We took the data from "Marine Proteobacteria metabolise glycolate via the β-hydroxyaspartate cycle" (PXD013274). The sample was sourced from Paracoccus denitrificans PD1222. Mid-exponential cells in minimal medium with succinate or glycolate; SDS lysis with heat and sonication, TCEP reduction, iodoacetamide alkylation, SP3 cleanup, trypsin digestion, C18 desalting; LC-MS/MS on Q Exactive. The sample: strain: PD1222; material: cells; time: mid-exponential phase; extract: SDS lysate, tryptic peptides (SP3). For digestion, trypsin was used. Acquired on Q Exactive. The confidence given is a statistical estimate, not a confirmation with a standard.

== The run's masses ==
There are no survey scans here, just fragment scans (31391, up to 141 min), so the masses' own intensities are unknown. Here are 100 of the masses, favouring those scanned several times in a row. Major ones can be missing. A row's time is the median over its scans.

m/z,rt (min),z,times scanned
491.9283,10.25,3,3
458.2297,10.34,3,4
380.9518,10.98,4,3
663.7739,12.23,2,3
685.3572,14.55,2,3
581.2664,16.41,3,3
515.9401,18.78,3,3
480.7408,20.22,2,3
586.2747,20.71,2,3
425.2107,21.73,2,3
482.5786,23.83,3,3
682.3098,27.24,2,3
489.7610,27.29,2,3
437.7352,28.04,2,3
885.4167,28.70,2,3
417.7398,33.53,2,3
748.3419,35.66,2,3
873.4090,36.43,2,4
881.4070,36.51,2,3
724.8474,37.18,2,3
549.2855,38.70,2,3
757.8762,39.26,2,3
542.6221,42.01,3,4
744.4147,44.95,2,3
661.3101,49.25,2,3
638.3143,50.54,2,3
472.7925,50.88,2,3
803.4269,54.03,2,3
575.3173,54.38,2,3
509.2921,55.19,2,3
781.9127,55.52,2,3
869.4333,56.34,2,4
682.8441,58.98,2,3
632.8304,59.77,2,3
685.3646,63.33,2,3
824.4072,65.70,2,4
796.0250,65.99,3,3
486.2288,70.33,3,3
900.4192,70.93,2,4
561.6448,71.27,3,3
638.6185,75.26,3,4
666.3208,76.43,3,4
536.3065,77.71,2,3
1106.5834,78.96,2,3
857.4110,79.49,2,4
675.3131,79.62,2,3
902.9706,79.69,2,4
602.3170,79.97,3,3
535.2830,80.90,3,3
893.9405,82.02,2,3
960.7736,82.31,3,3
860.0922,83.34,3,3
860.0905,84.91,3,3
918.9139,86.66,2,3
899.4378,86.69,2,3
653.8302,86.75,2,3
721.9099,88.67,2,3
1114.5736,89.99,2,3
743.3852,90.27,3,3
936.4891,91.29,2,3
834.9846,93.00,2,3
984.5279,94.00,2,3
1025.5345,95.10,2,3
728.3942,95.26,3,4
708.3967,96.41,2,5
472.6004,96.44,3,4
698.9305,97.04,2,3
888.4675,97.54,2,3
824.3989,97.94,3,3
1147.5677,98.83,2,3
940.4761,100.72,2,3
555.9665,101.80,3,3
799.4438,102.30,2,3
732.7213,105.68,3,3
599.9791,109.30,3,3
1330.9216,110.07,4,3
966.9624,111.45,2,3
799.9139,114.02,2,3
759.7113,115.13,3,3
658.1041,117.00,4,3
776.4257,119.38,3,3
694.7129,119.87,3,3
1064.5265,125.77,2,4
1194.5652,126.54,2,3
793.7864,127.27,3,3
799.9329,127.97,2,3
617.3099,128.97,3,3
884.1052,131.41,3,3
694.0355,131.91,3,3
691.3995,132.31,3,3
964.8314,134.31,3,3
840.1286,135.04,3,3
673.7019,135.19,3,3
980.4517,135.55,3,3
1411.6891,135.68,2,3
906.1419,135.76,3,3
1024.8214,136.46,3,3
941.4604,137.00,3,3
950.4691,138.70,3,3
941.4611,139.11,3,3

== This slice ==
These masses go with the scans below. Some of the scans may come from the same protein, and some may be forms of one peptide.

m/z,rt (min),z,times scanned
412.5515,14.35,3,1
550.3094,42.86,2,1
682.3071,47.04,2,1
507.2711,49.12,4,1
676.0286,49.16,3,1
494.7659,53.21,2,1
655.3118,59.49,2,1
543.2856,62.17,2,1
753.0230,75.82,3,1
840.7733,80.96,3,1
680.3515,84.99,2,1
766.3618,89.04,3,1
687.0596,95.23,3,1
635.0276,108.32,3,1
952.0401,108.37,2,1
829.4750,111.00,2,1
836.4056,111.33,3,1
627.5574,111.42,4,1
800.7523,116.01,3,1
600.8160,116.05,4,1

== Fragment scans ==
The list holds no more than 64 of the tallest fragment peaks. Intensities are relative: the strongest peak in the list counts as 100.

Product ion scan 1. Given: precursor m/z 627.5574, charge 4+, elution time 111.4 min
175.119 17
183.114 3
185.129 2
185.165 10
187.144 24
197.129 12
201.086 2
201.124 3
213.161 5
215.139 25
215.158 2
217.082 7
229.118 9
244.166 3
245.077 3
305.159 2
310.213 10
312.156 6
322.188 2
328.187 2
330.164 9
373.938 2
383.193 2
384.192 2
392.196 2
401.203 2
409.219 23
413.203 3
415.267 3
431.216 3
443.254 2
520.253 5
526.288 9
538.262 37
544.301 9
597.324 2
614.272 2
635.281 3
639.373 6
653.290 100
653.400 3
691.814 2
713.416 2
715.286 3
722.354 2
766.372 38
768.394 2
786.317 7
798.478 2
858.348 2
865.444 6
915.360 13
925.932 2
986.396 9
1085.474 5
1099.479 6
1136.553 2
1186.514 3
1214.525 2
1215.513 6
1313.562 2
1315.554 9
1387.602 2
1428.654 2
Fragment matches:
m/z 175.119: y1
m/z 185.129: int. LA
m/z 185.165: int. VI-CO
m/z 187.144: a2
m/z 197.129: b2-H2O
m/z 201.086: int. AE
m/z 201.124: int. DL-CO
m/z 213.161: int. VI
m/z 215.139: b2
m/z 217.082: int. TD
m/z 229.118: int. DL
m/z 245.077: int. DE
m/z 305.159: y2-NH3
m/z 310.213: b3-H2O
m/z 312.156: int. ITD-H2O
m/z 322.188: y2
m/z 328.187: int. VID
m/z 330.164: int. ITD
m/z 392.196: y3-NH3
m/z 401.203: int. TDLA
m/z 409.219: y3
m/z 431.216: int. TITD
m/z 443.254: int. ITDL
m/z 520.253: y4-H2O
m/z 526.288: b5-H2O
m/z 538.262: y4
m/z 544.301: b5
m/z 635.281: y5-H2O
m/z 639.373: b6-H2O
m/z 653.290: y5
m/z 766.372: y6
m/z 865.444: y7
m/z 1136.553: y10
Candidate sequences: {"ITITDLAGDGNHYAAEVIDESFR": "99%"}

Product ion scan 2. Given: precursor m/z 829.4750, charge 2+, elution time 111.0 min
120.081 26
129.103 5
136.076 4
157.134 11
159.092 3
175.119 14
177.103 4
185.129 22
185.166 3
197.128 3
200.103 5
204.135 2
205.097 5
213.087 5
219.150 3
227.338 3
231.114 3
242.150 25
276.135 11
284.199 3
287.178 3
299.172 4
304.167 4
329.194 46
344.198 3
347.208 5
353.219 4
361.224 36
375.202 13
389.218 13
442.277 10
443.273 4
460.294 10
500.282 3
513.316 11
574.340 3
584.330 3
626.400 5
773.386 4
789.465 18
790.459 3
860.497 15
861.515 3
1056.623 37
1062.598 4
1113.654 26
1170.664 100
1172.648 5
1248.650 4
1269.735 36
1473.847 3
Fragment matches:
m/z 120.081: imm(F)
m/z 136.076: imm(Y)
m/z 157.134: a2
m/z 175.119: y1
m/z 177.103: int. GF-CO
m/z 185.129: b2
m/z 197.128: int. PV
m/z 205.097: int. GF
m/z 242.150: b3
m/z 276.135: int. AGF
m/z 304.167: int. GFV
m/z 329.194: y3
m/z 361.224: a4
m/z 375.202: int. AGFV
m/z 389.218: b4
m/z 442.277: y4
m/z 513.316: y5
m/z 626.400: y6
m/z 789.465: y7
m/z 860.497: y8
m/z 1056.623: y10
m/z 1113.654: y11
m/z 1170.664: y12
m/z 1269.735: y13
Candidate sequences: {"LAGFVGGPVAYLALPGR": "99%"}

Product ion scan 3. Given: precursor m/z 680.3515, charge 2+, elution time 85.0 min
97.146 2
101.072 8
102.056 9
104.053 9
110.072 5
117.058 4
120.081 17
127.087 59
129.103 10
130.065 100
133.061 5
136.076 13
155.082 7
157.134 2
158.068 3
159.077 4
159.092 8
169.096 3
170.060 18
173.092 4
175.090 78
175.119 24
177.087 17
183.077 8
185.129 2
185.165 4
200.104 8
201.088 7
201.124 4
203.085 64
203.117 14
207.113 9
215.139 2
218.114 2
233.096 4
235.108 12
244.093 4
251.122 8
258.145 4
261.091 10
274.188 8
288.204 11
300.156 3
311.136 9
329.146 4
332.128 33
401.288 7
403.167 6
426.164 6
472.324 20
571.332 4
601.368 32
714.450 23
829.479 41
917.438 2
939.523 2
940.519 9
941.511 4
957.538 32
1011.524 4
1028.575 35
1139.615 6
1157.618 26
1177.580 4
Fragment matches:
m/z 101.072: imm(Q)
m/z 102.056: imm(E)
m/z 104.053: imm(M)
m/z 157.134: int. AL-CO
m/z 173.092: int. EA-CO
m/z 175.090: a2
m/z 175.119: y1
m/z 183.077: int. EA-H2O
m/z 185.129: int. AL
m/z 200.104: int. AQ
m/z 201.088: int. EA
m/z 203.085: b2
m/z 233.096: int. ME-CO
m/z 244.093: int. QD
m/z 261.091: int. ME
m/z 288.204: y2
m/z 311.136: int. EAQ-H2O
m/z 329.146: int. EAQ
m/z 332.128: b3
m/z 401.288: y3
m/z 403.167: b4
m/z 472.324: y4
m/z 601.368: y5
m/z 714.450: y6
m/z 829.479: y7
m/z 939.523: y8-H2O
m/z 940.519: y8-NH3
m/z 957.538: y8
m/z 1028.575: y9
m/z 1139.615: y10-H2O
m/z 1157.618: y10
Candidate sequences: {"AMEAQDIEALIR": "99%"}

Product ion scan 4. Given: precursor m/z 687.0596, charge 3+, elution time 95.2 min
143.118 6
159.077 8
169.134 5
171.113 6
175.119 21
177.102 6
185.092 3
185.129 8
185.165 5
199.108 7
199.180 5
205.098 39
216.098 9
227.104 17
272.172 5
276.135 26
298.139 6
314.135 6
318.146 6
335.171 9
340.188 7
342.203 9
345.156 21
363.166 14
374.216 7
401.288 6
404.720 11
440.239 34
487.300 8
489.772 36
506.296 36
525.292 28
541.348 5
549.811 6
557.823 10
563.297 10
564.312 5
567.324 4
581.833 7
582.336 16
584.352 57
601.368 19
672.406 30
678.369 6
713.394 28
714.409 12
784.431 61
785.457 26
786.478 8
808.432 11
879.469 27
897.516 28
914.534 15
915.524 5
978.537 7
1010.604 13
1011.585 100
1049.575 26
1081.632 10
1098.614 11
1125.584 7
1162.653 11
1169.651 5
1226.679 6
Fragment matches:
m/z 143.118: int. LG-CO
m/z 171.113: int. LG
m/z 175.119: y1
m/z 185.092: int. PS
m/z 185.129: int. AL
m/z 199.108: int. PE-CO
m/z 227.104: int. PE
m/z 298.139: int. PEA
m/z 314.135: int. SPE
m/z 340.188: int. EPL
m/z 374.216: y3
m/z 404.720: b8²⁺
m/z 440.239: b9²⁺
m/z 487.300: y4
m/z 489.772: b10²⁺
m/z 525.292: b11²⁺
m/z 567.324: y5-NH3
m/z 581.833: b12²⁺
m/z 582.336: b6
m/z 584.352: y5
m/z 713.394: y6
m/z 784.431: y7
m/z 808.432: b8
m/z 879.469: b9
m/z 897.516: y8
m/z 978.537: b10
m/z 1010.604: y9
m/z 1049.575: b11
m/z 1081.632: y10
m/z 1162.653: b12
Candidate sequences: {"RLGAPSPEAVALLAEPLAQR": "99%"}
Looks chimeric with: FGASPELAAELLR (2+, m/z 687.37): b2 205.098, b3 276.135, b4 363.166, y3 401.288, y5 601.368, y6 672.406, y8 914.534, y9 1011.585, y10 1098.614, y11 1169.651, y12 1226.679

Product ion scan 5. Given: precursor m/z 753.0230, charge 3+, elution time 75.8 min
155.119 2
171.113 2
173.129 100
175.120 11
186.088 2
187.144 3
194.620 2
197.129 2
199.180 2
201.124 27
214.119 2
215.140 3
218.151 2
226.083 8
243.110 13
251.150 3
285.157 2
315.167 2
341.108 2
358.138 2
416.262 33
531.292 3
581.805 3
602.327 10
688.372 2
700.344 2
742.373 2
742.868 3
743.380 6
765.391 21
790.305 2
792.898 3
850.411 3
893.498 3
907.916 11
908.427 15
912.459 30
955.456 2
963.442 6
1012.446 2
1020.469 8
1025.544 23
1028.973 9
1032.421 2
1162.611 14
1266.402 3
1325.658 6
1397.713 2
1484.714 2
Fragment matches:
m/z 171.113: int. GL
m/z 173.129: a2
m/z 175.120: y1
m/z 201.124: b2
m/z 214.119: int. VN
m/z 243.110: int. NQ
m/z 251.150: int. HL
m/z 315.167: b3
m/z 358.138: int. NQD
m/z 416.262: y4
m/z 531.292: y5
m/z 581.805: y10²⁺
m/z 602.327: y6
m/z 742.373: y13²⁺
m/z 742.868: y13²⁺ 13C
m/z 765.391: y7
m/z 792.898: y14²⁺
m/z 850.411: y15²⁺
m/z 907.916: y16²⁺
m/z 912.459: y8
m/z 963.442: y17-NH3²⁺
m/z 1020.469: y18-NH3²⁺
m/z 1025.544: y9
m/z 1028.973: y18²⁺
m/z 1162.611: y10
m/z 1325.658: y11
Candidate sequences: {"TVNQDDTSAYHLFYADGLAR": "99%"}

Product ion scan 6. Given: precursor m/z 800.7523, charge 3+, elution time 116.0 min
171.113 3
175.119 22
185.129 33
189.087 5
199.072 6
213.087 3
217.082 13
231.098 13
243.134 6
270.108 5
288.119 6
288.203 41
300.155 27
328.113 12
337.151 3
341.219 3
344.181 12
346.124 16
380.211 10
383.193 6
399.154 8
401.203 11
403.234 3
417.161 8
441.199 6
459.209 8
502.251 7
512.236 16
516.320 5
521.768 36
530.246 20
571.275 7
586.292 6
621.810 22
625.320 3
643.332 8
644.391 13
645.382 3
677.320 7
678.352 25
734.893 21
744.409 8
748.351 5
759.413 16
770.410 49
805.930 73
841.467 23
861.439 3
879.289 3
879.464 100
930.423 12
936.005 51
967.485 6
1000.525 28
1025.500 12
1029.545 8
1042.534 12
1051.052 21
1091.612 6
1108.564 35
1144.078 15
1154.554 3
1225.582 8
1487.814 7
Fragment matches:
m/z 175.119: y1
m/z 185.129: b2
m/z 189.087: int. DT-CO
m/z 199.072: int. DT-H2O
m/z 213.087: int. TE-H2O
m/z 217.082: int. DT
m/z 231.098: int. TE
m/z 243.134: int. EL
m/z 270.108: int. ADT-H2O
m/z 288.119: int. ADT
m/z 288.203: y2
m/z 300.155: b3
m/z 328.113: int. DTE-H2O
m/z 344.181: int. TEL
m/z 346.124: int. DTE
m/z 380.211: y6²⁺
m/z 383.193: b4-H2O
m/z 399.154: int. PADD
m/z 401.203: b4
m/z 403.234: int. LFAA
m/z 417.161: int. ADTE
m/z 459.209: int. DTEL
m/z 502.251: a5
m/z 512.236: b5-H2O
m/z 521.768: y9²⁺
m/z 530.246: b5
m/z 586.292: y10²⁺
m/z 621.810: y11²⁺
m/z 625.320: b6-H2O
m/z 643.332: b6
m/z 644.391: y5
m/z 678.352: y12²⁺
m/z 734.893: y13²⁺
m/z 759.413: y6
m/z 770.410: y14²⁺
m/z 805.930: y15²⁺
m/z 861.439: b8
m/z 879.464: y16²⁺
m/z 936.005: y17²⁺
m/z 1000.525: y18²⁺
m/z 1025.500: y9-NH3
m/z 1042.534: y9
m/z 1051.052: y19²⁺
m/z 1108.564: y20²⁺
m/z 1144.078: y21²⁺
m/z 1154.554: y10-NH3
m/z 1225.582: y11-NH3
Candidate sequences: {"LADTELFAALLAEPADDRAELR": "99%"}

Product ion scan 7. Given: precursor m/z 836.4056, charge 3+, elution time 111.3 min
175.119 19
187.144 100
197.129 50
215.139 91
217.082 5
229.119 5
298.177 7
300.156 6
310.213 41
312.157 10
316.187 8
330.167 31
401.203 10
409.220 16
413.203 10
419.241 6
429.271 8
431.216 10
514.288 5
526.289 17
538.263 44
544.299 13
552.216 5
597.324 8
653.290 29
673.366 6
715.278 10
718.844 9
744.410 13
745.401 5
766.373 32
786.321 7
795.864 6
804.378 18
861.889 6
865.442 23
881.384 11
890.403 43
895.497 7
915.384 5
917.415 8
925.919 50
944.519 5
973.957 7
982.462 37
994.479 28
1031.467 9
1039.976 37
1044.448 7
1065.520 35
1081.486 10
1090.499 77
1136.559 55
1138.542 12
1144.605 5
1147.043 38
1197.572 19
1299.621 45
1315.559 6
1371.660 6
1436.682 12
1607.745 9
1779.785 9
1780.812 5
Same neutral mass as scan 1, in a different charge state and at about the same time. Recurring here: that scan's b5, y1, y3, y4, y5, y6, y7 and y10.
Fragment matches:
m/z 175.119: y1
m/z 187.144: a2
m/z 197.129: b2-H2O
m/z 215.139: b2
m/z 217.082: int. TD
m/z 229.119: int. DL
m/z 298.177: int. TIT-H2O
m/z 300.156: int. DLA
m/z 310.213: b3-H2O
m/z 312.157: int. ITD-H2O
m/z 316.187: int. TIT
m/z 330.167: int. ITD
m/z 401.203: int. TDLA
m/z 409.220: y3
m/z 429.271: b4
m/z 431.216: int. TITD
m/z 526.289: b5-H2O
m/z 538.263: y4
m/z 544.299: b5
m/z 653.290: y5
m/z 718.844: y12²⁺
m/z 766.373: y6
m/z 795.864: y14-NH3²⁺
m/z 804.378: y14²⁺
m/z 861.889: y15²⁺
m/z 865.442: y7
m/z 890.403: y16²⁺
m/z 917.415: y17-NH3²⁺
m/z 925.919: y17²⁺
m/z 973.957: y18-NH3²⁺
m/z 982.462: y18²⁺
m/z 994.479: y8
m/z 1031.467: y19-NH3²⁺
m/z 1039.976: y19²⁺
m/z 1065.520: y9
m/z 1081.486: y20-H2O²⁺
m/z 1090.499: y20²⁺
m/z 1136.559: y10
m/z 1147.043: y21²⁺
m/z 1197.572: y22²⁺
m/z 1299.621: y11
m/z 1371.660: b13
m/z 1436.682: y12
m/z 1607.745: y14
m/z 1779.785: y16
Candidate sequences: {"ITITDLAGDGNHYAAEVIDESFR": "99%"}

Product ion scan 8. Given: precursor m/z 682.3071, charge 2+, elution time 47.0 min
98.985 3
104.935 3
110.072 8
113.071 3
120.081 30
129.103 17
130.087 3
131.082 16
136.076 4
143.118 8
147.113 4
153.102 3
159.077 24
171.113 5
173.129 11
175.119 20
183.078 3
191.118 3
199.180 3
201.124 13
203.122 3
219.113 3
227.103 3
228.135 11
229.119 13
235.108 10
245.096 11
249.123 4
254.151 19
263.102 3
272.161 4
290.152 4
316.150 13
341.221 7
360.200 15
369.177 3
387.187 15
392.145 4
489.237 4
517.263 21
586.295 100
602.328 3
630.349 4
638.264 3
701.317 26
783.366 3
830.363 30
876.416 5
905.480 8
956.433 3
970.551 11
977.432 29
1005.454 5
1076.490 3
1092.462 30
Fragment matches:
m/z 120.081: imm(F)
m/z 131.082: a2
m/z 159.077: b2
m/z 173.129: int. SL-CO
m/z 175.119: y1
m/z 201.124: int. SL
m/z 227.103: int. PE
m/z 229.119: int. LD
m/z 235.108: int. DF-CO
m/z 254.151: b3-H2O
m/z 263.102: int. DF
m/z 272.161: b3
m/z 316.150: int. SLD
m/z 360.200: y3
m/z 369.177: b4-H2O
m/z 387.187: b4
m/z 392.145: int. DFE
m/z 586.295: y5
m/z 701.317: y6
m/z 830.363: y7
m/z 977.432: y8
m/z 1092.462: y9
Candidate sequences: {"ASLDFEDPEGQR": "99%"}

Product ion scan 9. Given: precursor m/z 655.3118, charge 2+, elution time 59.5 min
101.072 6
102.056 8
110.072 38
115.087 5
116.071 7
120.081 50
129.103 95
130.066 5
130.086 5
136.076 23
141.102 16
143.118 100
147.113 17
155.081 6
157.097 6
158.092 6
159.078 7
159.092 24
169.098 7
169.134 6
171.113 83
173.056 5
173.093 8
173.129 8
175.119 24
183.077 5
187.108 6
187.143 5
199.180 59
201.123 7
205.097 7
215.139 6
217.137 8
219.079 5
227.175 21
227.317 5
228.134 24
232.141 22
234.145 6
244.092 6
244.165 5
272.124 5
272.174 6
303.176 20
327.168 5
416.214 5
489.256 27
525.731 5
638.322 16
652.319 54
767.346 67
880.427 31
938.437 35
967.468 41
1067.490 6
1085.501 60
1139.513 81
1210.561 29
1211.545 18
Fragment matches:
m/z 136.076: imm(Y)
m/z 143.118: a2
m/z 158.092: y1-NH3
m/z 159.092: imm(W)
m/z 171.113: b2
m/z 173.056: int. GD
m/z 173.129: int. SL-CO
m/z 175.119: y1
m/z 201.123: int. SL
m/z 228.134: b3
m/z 232.141: y2
m/z 244.092: int. AGD
m/z 303.176: y3
m/z 489.256: y4
m/z 652.319: y5
m/z 767.346: y6
m/z 880.427: y7
m/z 967.468: y8
m/z 1139.513: y10
Candidate sequences: {"VAGDSLDYWAGR": "99%"}

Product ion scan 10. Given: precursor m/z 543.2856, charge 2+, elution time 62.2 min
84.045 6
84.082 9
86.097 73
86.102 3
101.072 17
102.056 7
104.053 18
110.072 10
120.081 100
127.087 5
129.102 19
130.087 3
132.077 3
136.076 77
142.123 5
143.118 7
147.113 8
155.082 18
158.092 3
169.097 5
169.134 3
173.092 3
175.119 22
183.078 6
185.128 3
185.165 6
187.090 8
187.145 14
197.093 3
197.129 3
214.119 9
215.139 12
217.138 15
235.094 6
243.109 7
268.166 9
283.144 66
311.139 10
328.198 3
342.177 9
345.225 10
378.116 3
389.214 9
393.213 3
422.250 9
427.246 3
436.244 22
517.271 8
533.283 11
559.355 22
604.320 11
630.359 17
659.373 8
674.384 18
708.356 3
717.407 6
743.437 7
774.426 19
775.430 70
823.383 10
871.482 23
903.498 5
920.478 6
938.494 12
Fragment matches:
m/z 86.097: imm(L/I)
m/z 120.081: imm(F)
m/z 136.076: imm(Y)
m/z 158.092: y1-NH3
m/z 175.119: y1
m/z 187.145: int. TL-CO
m/z 197.129: int. TL-H2O
m/z 215.139: int. TL
m/z 283.144: a2
m/z 311.139: b2
m/z 328.198: y3-NH3
m/z 345.225: y3
m/z 559.355: y5
m/z 674.384: y6
m/z 775.430: y7
m/z 920.478: y8-H2O
m/z 938.494: y8
Candidate sequences: {"FYTDTLGLR": "99%"}

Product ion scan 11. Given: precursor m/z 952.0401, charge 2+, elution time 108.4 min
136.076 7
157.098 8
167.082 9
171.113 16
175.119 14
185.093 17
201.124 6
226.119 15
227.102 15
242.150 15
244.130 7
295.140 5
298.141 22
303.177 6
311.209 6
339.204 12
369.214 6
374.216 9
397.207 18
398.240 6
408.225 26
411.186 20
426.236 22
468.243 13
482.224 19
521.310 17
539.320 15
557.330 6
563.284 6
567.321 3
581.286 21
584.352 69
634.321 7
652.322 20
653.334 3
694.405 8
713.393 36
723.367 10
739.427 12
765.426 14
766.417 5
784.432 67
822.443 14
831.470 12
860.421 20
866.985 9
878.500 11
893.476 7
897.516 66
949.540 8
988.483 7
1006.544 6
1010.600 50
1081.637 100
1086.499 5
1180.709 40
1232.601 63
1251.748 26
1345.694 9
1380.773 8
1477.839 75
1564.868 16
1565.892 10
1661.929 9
Compared with scan 4, the neutral mass is about 156.09 Da lighter. Recurring here: that scan's y1, y3, y5, y6, y7, y8, y9 and y10. Moved by the same mass: that scan's b6 to 426.236 (b5 here), b9 to 723.367 (b8 here), b10 to 822.443 (b9 here), b11 to 893.476 (b10 here).
Fragment matches:
m/z 157.098: int. PS-CO
m/z 167.082: int. PS-H2O
m/z 171.113: b2
m/z 175.119: y1
m/z 185.093: int. PS
m/z 226.119: int. GAP
m/z 227.102: int. PE
m/z 242.150: b3
m/z 298.141: int. PEA
m/z 303.177: y2
m/z 311.209: a4
m/z 339.204: b4
m/z 374.216: y3
m/z 397.207: int. PEAV
m/z 398.240: a5
m/z 408.225: b5-H2O
m/z 411.186: int. PSPE
m/z 426.236: b5
m/z 468.243: int. PEAVA
m/z 482.224: int. PSPEA
m/z 567.321: y5-NH3
m/z 584.352: y5
m/z 634.321: b7-H2O
m/z 652.322: b7
m/z 713.393: y6
m/z 723.367: b8
m/z 739.427: y14²⁺
m/z 766.417: y7-H2O
m/z 784.432: y7
m/z 822.443: b9
m/z 831.470: y16²⁺
m/z 866.985: y17²⁺
m/z 893.476: b10
m/z 897.516: y8
m/z 1010.600: y9
m/z 1081.637: y10
m/z 1180.709: y11
m/z 1251.748: y12
m/z 1380.773: y13
m/z 1477.839: y14
m/z 1564.868: y15
m/z 1661.929: y16
Candidate sequences: {"LGAPSPEAVALLAEPLAQR": "99%"}

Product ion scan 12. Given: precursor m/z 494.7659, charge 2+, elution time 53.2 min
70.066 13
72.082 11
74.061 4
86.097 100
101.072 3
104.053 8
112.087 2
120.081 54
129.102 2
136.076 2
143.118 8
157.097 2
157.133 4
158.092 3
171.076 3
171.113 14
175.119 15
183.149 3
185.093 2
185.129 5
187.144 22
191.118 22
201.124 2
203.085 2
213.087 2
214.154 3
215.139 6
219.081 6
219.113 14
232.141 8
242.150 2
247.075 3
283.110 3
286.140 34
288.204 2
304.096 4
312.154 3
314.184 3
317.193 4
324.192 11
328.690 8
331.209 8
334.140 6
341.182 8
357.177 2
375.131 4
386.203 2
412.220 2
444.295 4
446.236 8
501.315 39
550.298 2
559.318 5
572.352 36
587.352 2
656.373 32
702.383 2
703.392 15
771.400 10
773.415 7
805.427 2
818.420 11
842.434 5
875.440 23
Fragment matches:
m/z 72.082: imm(V)
m/z 86.097: imm(L/I)
m/z 104.053: imm(M)
m/z 112.087: imm(R-NH3)
m/z 129.102: int. VG-CO
m/z 143.118: a2
m/z 157.097: int. VG
m/z 158.092: y1-NH3
m/z 171.113: b2
m/z 175.119: y1
m/z 203.085: int. MA
m/z 219.081: int. DM-CO
m/z 232.141: y2
m/z 242.150: int. AGL
m/z 247.075: int. DM
m/z 286.140: b3
m/z 304.096: int. GDM
m/z 314.184: y3-NH3
m/z 331.209: y3
m/z 375.131: int. GDMA
m/z 444.295: y4
m/z 501.315: y5
m/z 572.352: y6
m/z 703.392: y7
m/z 818.420: y8
m/z 875.440: y9
Candidate sequences: {"LGDMAGLVGR": "99%"}

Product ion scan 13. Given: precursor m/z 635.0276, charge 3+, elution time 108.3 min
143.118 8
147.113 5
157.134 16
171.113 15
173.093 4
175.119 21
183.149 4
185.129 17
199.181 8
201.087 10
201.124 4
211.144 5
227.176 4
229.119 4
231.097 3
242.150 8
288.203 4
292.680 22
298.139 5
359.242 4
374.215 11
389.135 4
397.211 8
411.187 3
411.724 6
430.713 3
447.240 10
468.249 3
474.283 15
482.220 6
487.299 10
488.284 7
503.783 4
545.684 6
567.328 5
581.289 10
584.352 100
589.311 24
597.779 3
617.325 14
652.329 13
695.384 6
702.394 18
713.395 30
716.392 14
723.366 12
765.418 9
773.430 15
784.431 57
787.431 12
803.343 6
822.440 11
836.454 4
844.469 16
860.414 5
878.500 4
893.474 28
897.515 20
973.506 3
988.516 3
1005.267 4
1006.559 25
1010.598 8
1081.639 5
Same neutral mass as scan 11, at another charge and at about the same time. Shared peaks include scan 11's y1, y3, y5, y6, y7, y8, y9 and y10.
Fragment matches:
m/z 143.118: a2
m/z 157.134: int. AL-CO
m/z 171.113: b2
m/z 173.093: int. EA-CO
m/z 175.119: y1
m/z 183.149: int. PL-CO
m/z 185.129: int. AL
m/z 199.181: int. LL-CO
m/z 201.087: int. EA
m/z 211.144: int. PL
m/z 227.176: int. LL
m/z 242.150: b3
m/z 292.680: y5²⁺
m/z 298.139: int. PEA
m/z 374.215: y3
m/z 397.211: int. PEAV
m/z 411.187: int. PSPE
m/z 468.249: int. PEAVA
m/z 487.299: y4
m/z 567.328: y5-NH3
m/z 584.352: y5
m/z 652.329: b7
m/z 695.384: y6-H2O
m/z 713.395: y6
m/z 723.366: b8
m/z 784.431: y7
m/z 822.440: b9
m/z 893.474: b10
m/z 897.515: y8
m/z 1006.559: b11
m/z 1010.598: y9
m/z 1081.639: y10
Candidate sequences: {"LGAPSPEAVALLAEPLAQR": "99%"}

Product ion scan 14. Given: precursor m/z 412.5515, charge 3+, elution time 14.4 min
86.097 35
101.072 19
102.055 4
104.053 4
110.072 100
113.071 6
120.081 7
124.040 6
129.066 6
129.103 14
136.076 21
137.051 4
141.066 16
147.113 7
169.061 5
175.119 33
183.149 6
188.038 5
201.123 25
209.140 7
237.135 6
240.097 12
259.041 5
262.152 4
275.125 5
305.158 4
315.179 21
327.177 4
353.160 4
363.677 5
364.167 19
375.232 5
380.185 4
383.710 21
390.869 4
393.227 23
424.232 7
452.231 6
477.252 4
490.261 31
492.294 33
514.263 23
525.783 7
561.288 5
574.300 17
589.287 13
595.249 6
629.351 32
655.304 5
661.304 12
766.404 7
Fragment matches:
m/z 101.072: a1
m/z 110.072: imm(H)
m/z 120.081: imm(F)
m/z 129.066: int. GA
m/z 169.061: b2-NH3
m/z 175.119: y1
m/z 209.140: int. VH-CO
m/z 237.135: int. VH
m/z 240.097: b3-NH3
m/z 275.125: int. HH
m/z 305.158: y2-NH3
m/z 315.179: y5²⁺
m/z 327.177: y9³⁺
m/z 353.160: b5-H2O
m/z 363.677: b8-H2O²⁺
m/z 364.167: b8-NH3²⁺
m/z 383.710: y6²⁺
m/z 393.227: y3
m/z 452.231: b6-H2O
m/z 490.261: y9²⁺
m/z 492.294: y4
m/z 525.783: y10²⁺
m/z 589.287: b7-H2O
m/z 629.351: y5
m/z 766.404: y6
Candidate sequences: {"QGAGGVHHVAFR": "99%"}

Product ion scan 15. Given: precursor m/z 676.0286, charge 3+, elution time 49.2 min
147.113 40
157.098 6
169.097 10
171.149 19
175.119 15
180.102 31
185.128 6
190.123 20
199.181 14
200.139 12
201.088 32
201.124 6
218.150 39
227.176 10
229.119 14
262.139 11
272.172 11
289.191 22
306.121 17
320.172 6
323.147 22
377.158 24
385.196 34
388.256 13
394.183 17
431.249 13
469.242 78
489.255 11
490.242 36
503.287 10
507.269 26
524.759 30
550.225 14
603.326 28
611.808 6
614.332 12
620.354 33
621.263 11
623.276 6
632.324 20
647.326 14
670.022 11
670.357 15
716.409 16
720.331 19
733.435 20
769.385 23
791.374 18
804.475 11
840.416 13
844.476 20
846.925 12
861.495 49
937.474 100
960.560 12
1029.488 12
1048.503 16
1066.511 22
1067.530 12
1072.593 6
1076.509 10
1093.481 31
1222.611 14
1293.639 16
Fragment matches:
m/z 147.113: y1
m/z 157.098: int. GV
m/z 169.097: int. PA
m/z 185.128: int. AL
m/z 199.181: int. LI-CO
m/z 200.139: y2-H2O
m/z 201.124: y2-NH3
m/z 218.150: y2
m/z 227.176: int. LI
m/z 229.119: int. VE
m/z 306.121: b3-NH3
m/z 323.147: b3
m/z 377.158: b4-NH3
m/z 385.196: y7²⁺
m/z 388.256: y4
m/z 394.183: b4
m/z 431.249: b9²⁺
m/z 469.242: y9²⁺
m/z 489.255: b5-H2O
m/z 490.242: b5-NH3
m/z 503.287: y5
m/z 507.269: b5
m/z 524.759: y10-H2O²⁺
m/z 550.225: int. PAHED
m/z 603.326: b6-NH3
m/z 611.808: y12²⁺
m/z 614.332: y18³⁺
m/z 620.354: b6
m/z 621.263: int. PAHEDA
m/z 632.324: y6
m/z 647.326: y13²⁺
m/z 670.022: prec-H2O³⁺
m/z 670.357: prec-NH3³⁺
m/z 716.409: b7-NH3
m/z 733.435: b7
m/z 769.385: y7
m/z 804.475: b8
m/z 840.416: y8
m/z 844.476: b9-NH3
m/z 846.925: b17-NH3²⁺
m/z 861.495: b9
m/z 937.474: y9
m/z 960.560: b10
m/z 1048.503: y10-H2O
m/z 1066.511: y10
m/z 1222.611: y12
m/z 1293.639: y13
Candidate sequences: {"QGHALILAGVEPAHEDAVAK": "99%"}

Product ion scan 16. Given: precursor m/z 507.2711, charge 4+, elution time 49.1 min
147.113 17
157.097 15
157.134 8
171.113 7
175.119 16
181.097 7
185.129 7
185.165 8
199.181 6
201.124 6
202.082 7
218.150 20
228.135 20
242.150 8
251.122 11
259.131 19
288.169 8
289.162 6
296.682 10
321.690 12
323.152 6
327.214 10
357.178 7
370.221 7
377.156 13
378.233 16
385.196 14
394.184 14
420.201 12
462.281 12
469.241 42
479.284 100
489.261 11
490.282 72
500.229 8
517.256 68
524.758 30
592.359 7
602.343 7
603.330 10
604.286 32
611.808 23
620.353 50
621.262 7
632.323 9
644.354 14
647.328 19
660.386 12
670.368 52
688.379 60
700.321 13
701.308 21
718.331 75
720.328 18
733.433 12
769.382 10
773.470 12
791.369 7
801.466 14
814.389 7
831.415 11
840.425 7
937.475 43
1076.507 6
Same neutral mass as scan 15, at another charge and at about the same time. Shared peaks include that scan's y6, y7, y7²⁺, y8, y9, y9²⁺, y12²⁺ and y13²⁺.
Fragment matches:
m/z 147.113: y1
m/z 201.124: y2-NH3
m/z 218.150: y2
m/z 228.135: int. AGV
m/z 242.150: int. LAG
m/z 357.178: int. AGVE
m/z 377.156: b4-NH3
m/z 385.196: y7²⁺
m/z 394.184: b4
m/z 469.241: y9²⁺
m/z 489.261: b5-H2O
m/z 524.758: y10-H2O²⁺
m/z 592.359: a6
m/z 602.343: b6-H2O
m/z 603.330: b6-NH3
m/z 611.808: y12²⁺
m/z 620.353: b6
m/z 621.262: int. PAHEDA
m/z 632.323: y6
m/z 647.328: y13²⁺
m/z 733.433: b7
m/z 769.382: y7
m/z 840.425: y8
m/z 937.475: y9
Candidate sequences: {"QGHALILAGVEPAHEDAVAK": "99%"}
Looks chimeric with: RGLYPTINSPMNR (3+, m/z 506.93): y1 175.119, y2 289.162, b3 327.214, y3 420.201, y4 517.256, y5 604.286, b6 688.379, y6 718.331, b7 801.466, y7 831.415

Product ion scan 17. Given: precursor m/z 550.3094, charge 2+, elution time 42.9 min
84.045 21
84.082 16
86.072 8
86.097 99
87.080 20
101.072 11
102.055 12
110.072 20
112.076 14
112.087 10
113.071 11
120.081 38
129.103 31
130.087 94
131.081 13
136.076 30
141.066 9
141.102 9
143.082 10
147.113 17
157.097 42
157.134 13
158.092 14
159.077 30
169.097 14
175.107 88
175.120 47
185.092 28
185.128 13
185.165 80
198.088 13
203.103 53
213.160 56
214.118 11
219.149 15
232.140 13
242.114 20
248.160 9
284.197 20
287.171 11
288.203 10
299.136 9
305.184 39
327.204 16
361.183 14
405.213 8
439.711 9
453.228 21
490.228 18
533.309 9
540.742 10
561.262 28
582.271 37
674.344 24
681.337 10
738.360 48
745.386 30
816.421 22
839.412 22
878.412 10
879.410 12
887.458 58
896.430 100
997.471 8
Fragment matches:
m/z 84.045: imm(E-H2O)
m/z 86.097: imm(L/I)
m/z 102.055: imm(E)
m/z 112.087: imm(R-NH3)
m/z 158.092: y1-NH3
m/z 175.120: y1
m/z 185.165: a2
m/z 213.160: b2
m/z 214.118: int. AAA
m/z 232.140: y2
m/z 284.197: b3
m/z 327.204: int. LAAA
m/z 361.183: y3
m/z 490.228: y4
m/z 561.262: y5
m/z 674.344: y6
m/z 745.386: y7
m/z 816.421: y8
m/z 887.458: y9
Candidate sequences: {"VLAAALAEEGR": "99%"}

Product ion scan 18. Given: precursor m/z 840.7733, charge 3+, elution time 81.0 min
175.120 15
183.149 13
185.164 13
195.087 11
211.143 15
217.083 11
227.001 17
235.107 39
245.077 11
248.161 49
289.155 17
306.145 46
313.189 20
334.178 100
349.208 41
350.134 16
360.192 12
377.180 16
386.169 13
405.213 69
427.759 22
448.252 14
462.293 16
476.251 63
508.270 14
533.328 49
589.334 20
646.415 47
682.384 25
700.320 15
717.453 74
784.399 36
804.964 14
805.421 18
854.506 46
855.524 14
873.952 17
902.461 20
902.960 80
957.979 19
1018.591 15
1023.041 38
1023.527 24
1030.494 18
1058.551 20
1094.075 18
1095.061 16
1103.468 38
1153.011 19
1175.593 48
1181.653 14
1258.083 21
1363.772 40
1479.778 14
Fragment matches:
m/z 195.087: int. GH
m/z 235.107: int. YA
m/z 248.161: y2
m/z 306.145: int. YAA
m/z 313.189: int. ALQ
m/z 334.178: b3
m/z 349.208: y3
m/z 405.213: b4
m/z 427.759: y8²⁺
m/z 448.252: a5
m/z 462.293: y4
m/z 476.251: b5
m/z 533.328: y5
m/z 589.334: b6
m/z 646.415: y6
m/z 682.384: y14²⁺
m/z 717.453: y7
m/z 805.421: y16²⁺
m/z 854.506: y8
m/z 873.952: y17²⁺
m/z 902.461: y18²⁺
m/z 957.979: y19-NH3²⁺
m/z 1023.041: y20²⁺
m/z 1058.551: y21²⁺
m/z 1094.075: y22²⁺
m/z 1175.593: y23²⁺
m/z 1363.772: y14
Candidate sequences: {"AVYAALQGHMDGPNGALHALALTTK": "99%"}

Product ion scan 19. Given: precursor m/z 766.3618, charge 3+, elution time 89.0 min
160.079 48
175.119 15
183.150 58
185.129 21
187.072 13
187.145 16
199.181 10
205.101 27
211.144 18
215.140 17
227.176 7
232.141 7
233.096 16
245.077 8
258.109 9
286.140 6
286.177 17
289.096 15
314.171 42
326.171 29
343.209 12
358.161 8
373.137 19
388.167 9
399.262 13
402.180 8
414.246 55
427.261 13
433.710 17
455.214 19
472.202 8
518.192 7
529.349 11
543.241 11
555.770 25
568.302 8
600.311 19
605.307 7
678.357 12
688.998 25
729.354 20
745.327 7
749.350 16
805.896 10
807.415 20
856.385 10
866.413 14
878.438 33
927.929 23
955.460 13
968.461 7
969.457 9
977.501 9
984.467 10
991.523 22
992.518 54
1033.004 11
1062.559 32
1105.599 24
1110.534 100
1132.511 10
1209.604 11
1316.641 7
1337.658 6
Fragment matches:
m/z 175.119: y1
m/z 205.101: a2
m/z 233.096: b2
m/z 258.109: int. ADA
m/z 326.171: int. PLD
m/z 343.209: y3
m/z 358.161: int. LDE
m/z 388.167: int. C[Carbamidomethyl]QV
m/z 402.180: int. LC[Carbamidomethyl]Q
m/z 414.246: y4
m/z 433.710: y8²⁺
m/z 455.214: int. PLDE
m/z 518.192: int. DELC[Carbamidomethyl]
m/z 555.770: y10²⁺
m/z 568.302: int. PLDEL
m/z 600.311: y6
m/z 605.307: y11²⁺
m/z 688.998: y18³⁺
m/z 729.354: y7
m/z 749.350: y13²⁺
m/z 805.896: y14²⁺
m/z 866.413: y8
m/z 927.929: y16²⁺
m/z 984.467: y17²⁺
m/z 1033.004: y18²⁺
m/z 1110.534: y10
m/z 1209.604: y11
m/z 1337.658: y12
Candidate sequences: {"MTPLDELC[Carbamidomethyl]QVPFHEADAPAR": "99%"}

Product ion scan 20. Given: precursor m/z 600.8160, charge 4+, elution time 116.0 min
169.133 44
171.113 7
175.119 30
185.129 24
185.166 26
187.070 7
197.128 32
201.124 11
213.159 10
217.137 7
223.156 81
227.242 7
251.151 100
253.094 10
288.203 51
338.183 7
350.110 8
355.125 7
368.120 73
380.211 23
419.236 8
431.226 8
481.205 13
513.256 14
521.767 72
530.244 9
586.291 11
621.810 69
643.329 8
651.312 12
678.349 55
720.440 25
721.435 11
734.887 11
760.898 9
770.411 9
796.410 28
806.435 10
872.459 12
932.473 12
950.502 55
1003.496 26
Same neutral mass as scan 6, in a different charge state and at about the same time. Shared peaks include scan 6's y2, y6²⁺, y9²⁺, y10²⁺, y11²⁺, y12²⁺, y13²⁺ and y14²⁺.
Fragment matches:
m/z 175.119: y1
m/z 185.129: b2
m/z 288.203: y2
m/z 380.211: y6²⁺
m/z 513.256: y9-NH3²⁺
m/z 521.767: y9²⁺
m/z 530.244: b5
m/z 586.291: y10²⁺
m/z 621.810: y11²⁺
m/z 643.329: b6
m/z 678.349: y12²⁺
m/z 734.887: y13²⁺
m/z 770.411: y14²⁺
m/z 932.473: b9
Candidate sequences: {"LADTELFAALLAEPADDRAELR": "99%"}

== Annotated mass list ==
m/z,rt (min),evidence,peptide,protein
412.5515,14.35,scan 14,QGAGGVHHVAFR,Glyoxalase/bleomycin resistance protein/dioxygenase (A1AYU8)
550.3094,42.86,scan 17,VLAAALAEEGR,SseB protein N-terminal domain-containing protein (A1B1E8)
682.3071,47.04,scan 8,ASLDFEDPEGQR,Glyoxalase/bleomycin resistance protein/dioxygenase (A1AYU8)
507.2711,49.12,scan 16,QGHALILAGVEPAHEDAVAK,SseB protein N-terminal domain-containing protein (A1B1E8)
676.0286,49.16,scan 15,QGHALILAGVEPAHEDAVAK,SseB protein N-terminal domain-containing protein (A1B1E8)
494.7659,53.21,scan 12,LGDMAGLVGR,SseB protein N-terminal domain-containing protein (A1B1E8)
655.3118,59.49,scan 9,VAGDSLDYWAGR,Glyoxalase/bleomycin resistance protein/dioxygenase (A1AYU8)
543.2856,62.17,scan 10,FYTDTLGLR,Glyoxalase/bleomycin resistance protein/dioxygenase (A1AYU8)
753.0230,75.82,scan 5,TVNQDDTSAYHLFYADGLAR,Glyoxalase/bleomycin resistance protein/dioxygenase (A1AYU8)
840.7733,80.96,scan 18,AVYAALQGHMDGPNGALHALALTTK,BolA family protein (A1B1U8)
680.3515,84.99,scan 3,AMEAQDIEALIR,BolA family protein (A1B1U8)
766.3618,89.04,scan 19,MTPLDELC[Carbamidomethyl]QVPFHEADAPAR,SseB protein N-terminal domain-containing protein (A1B1E8)
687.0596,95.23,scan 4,RLGAPSPEAVALLAEPLAQR,SseB protein N-terminal domain-containing protein (A1B1E8)
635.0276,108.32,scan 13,LGAPSPEAVALLAEPLAQR,SseB protein N-terminal domain-containing protein (A1B1E8)
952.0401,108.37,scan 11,LGAPSPEAVALLAEPLAQR,SseB protein N-terminal domain-containing protein (A1B1E8)
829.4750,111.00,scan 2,LAGFVGGPVAYLALPGR,SseB protein N-terminal domain-containing protein (A1B1E8)
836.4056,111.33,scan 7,ITITDLAGDGNHYAAEVIDESFR,BolA family protein (A1B1U8)
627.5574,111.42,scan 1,ITITDLAGDGNHYAAEVIDESFR,BolA family protein (A1B1U8)
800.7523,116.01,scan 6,LADTELFAALLAEPADDRAELR,SseB protein N-terminal domain-containing protein (A1B1E8)
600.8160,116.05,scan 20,LADTELFAALLAEPADDRAELR,SseB protein N-terminal domain-containing protein (A1B1E8)

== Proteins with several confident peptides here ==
- Scans 1, 3, 7 and 18: 3 peptides of BolA family protein (Pden_1391, A1B1U8). These scans cover residues 2-13, 21-43 and 53-77 of its 80 residues.
- Scans 2, 4, 6, 11, 12, 13, 15, 16, 17, 19 and 20: 8 peptides of SseB protein N-terminal domain-containing protein (Pden_1237, A1B1E8). These scans cover residues 1-20, 27-48, 67-94, 134-163 and 176-195 of its 250 residues.
- Scans 5, 8, 9, 10 and 14: 5 peptides of Glyoxalase/bleomycin resistance protein/dioxygenase (Pden_0328, A1AYU8). These scans cover residues 22-30, 35-54, 83-94, 112-123 and 217-228 of its 314 residues.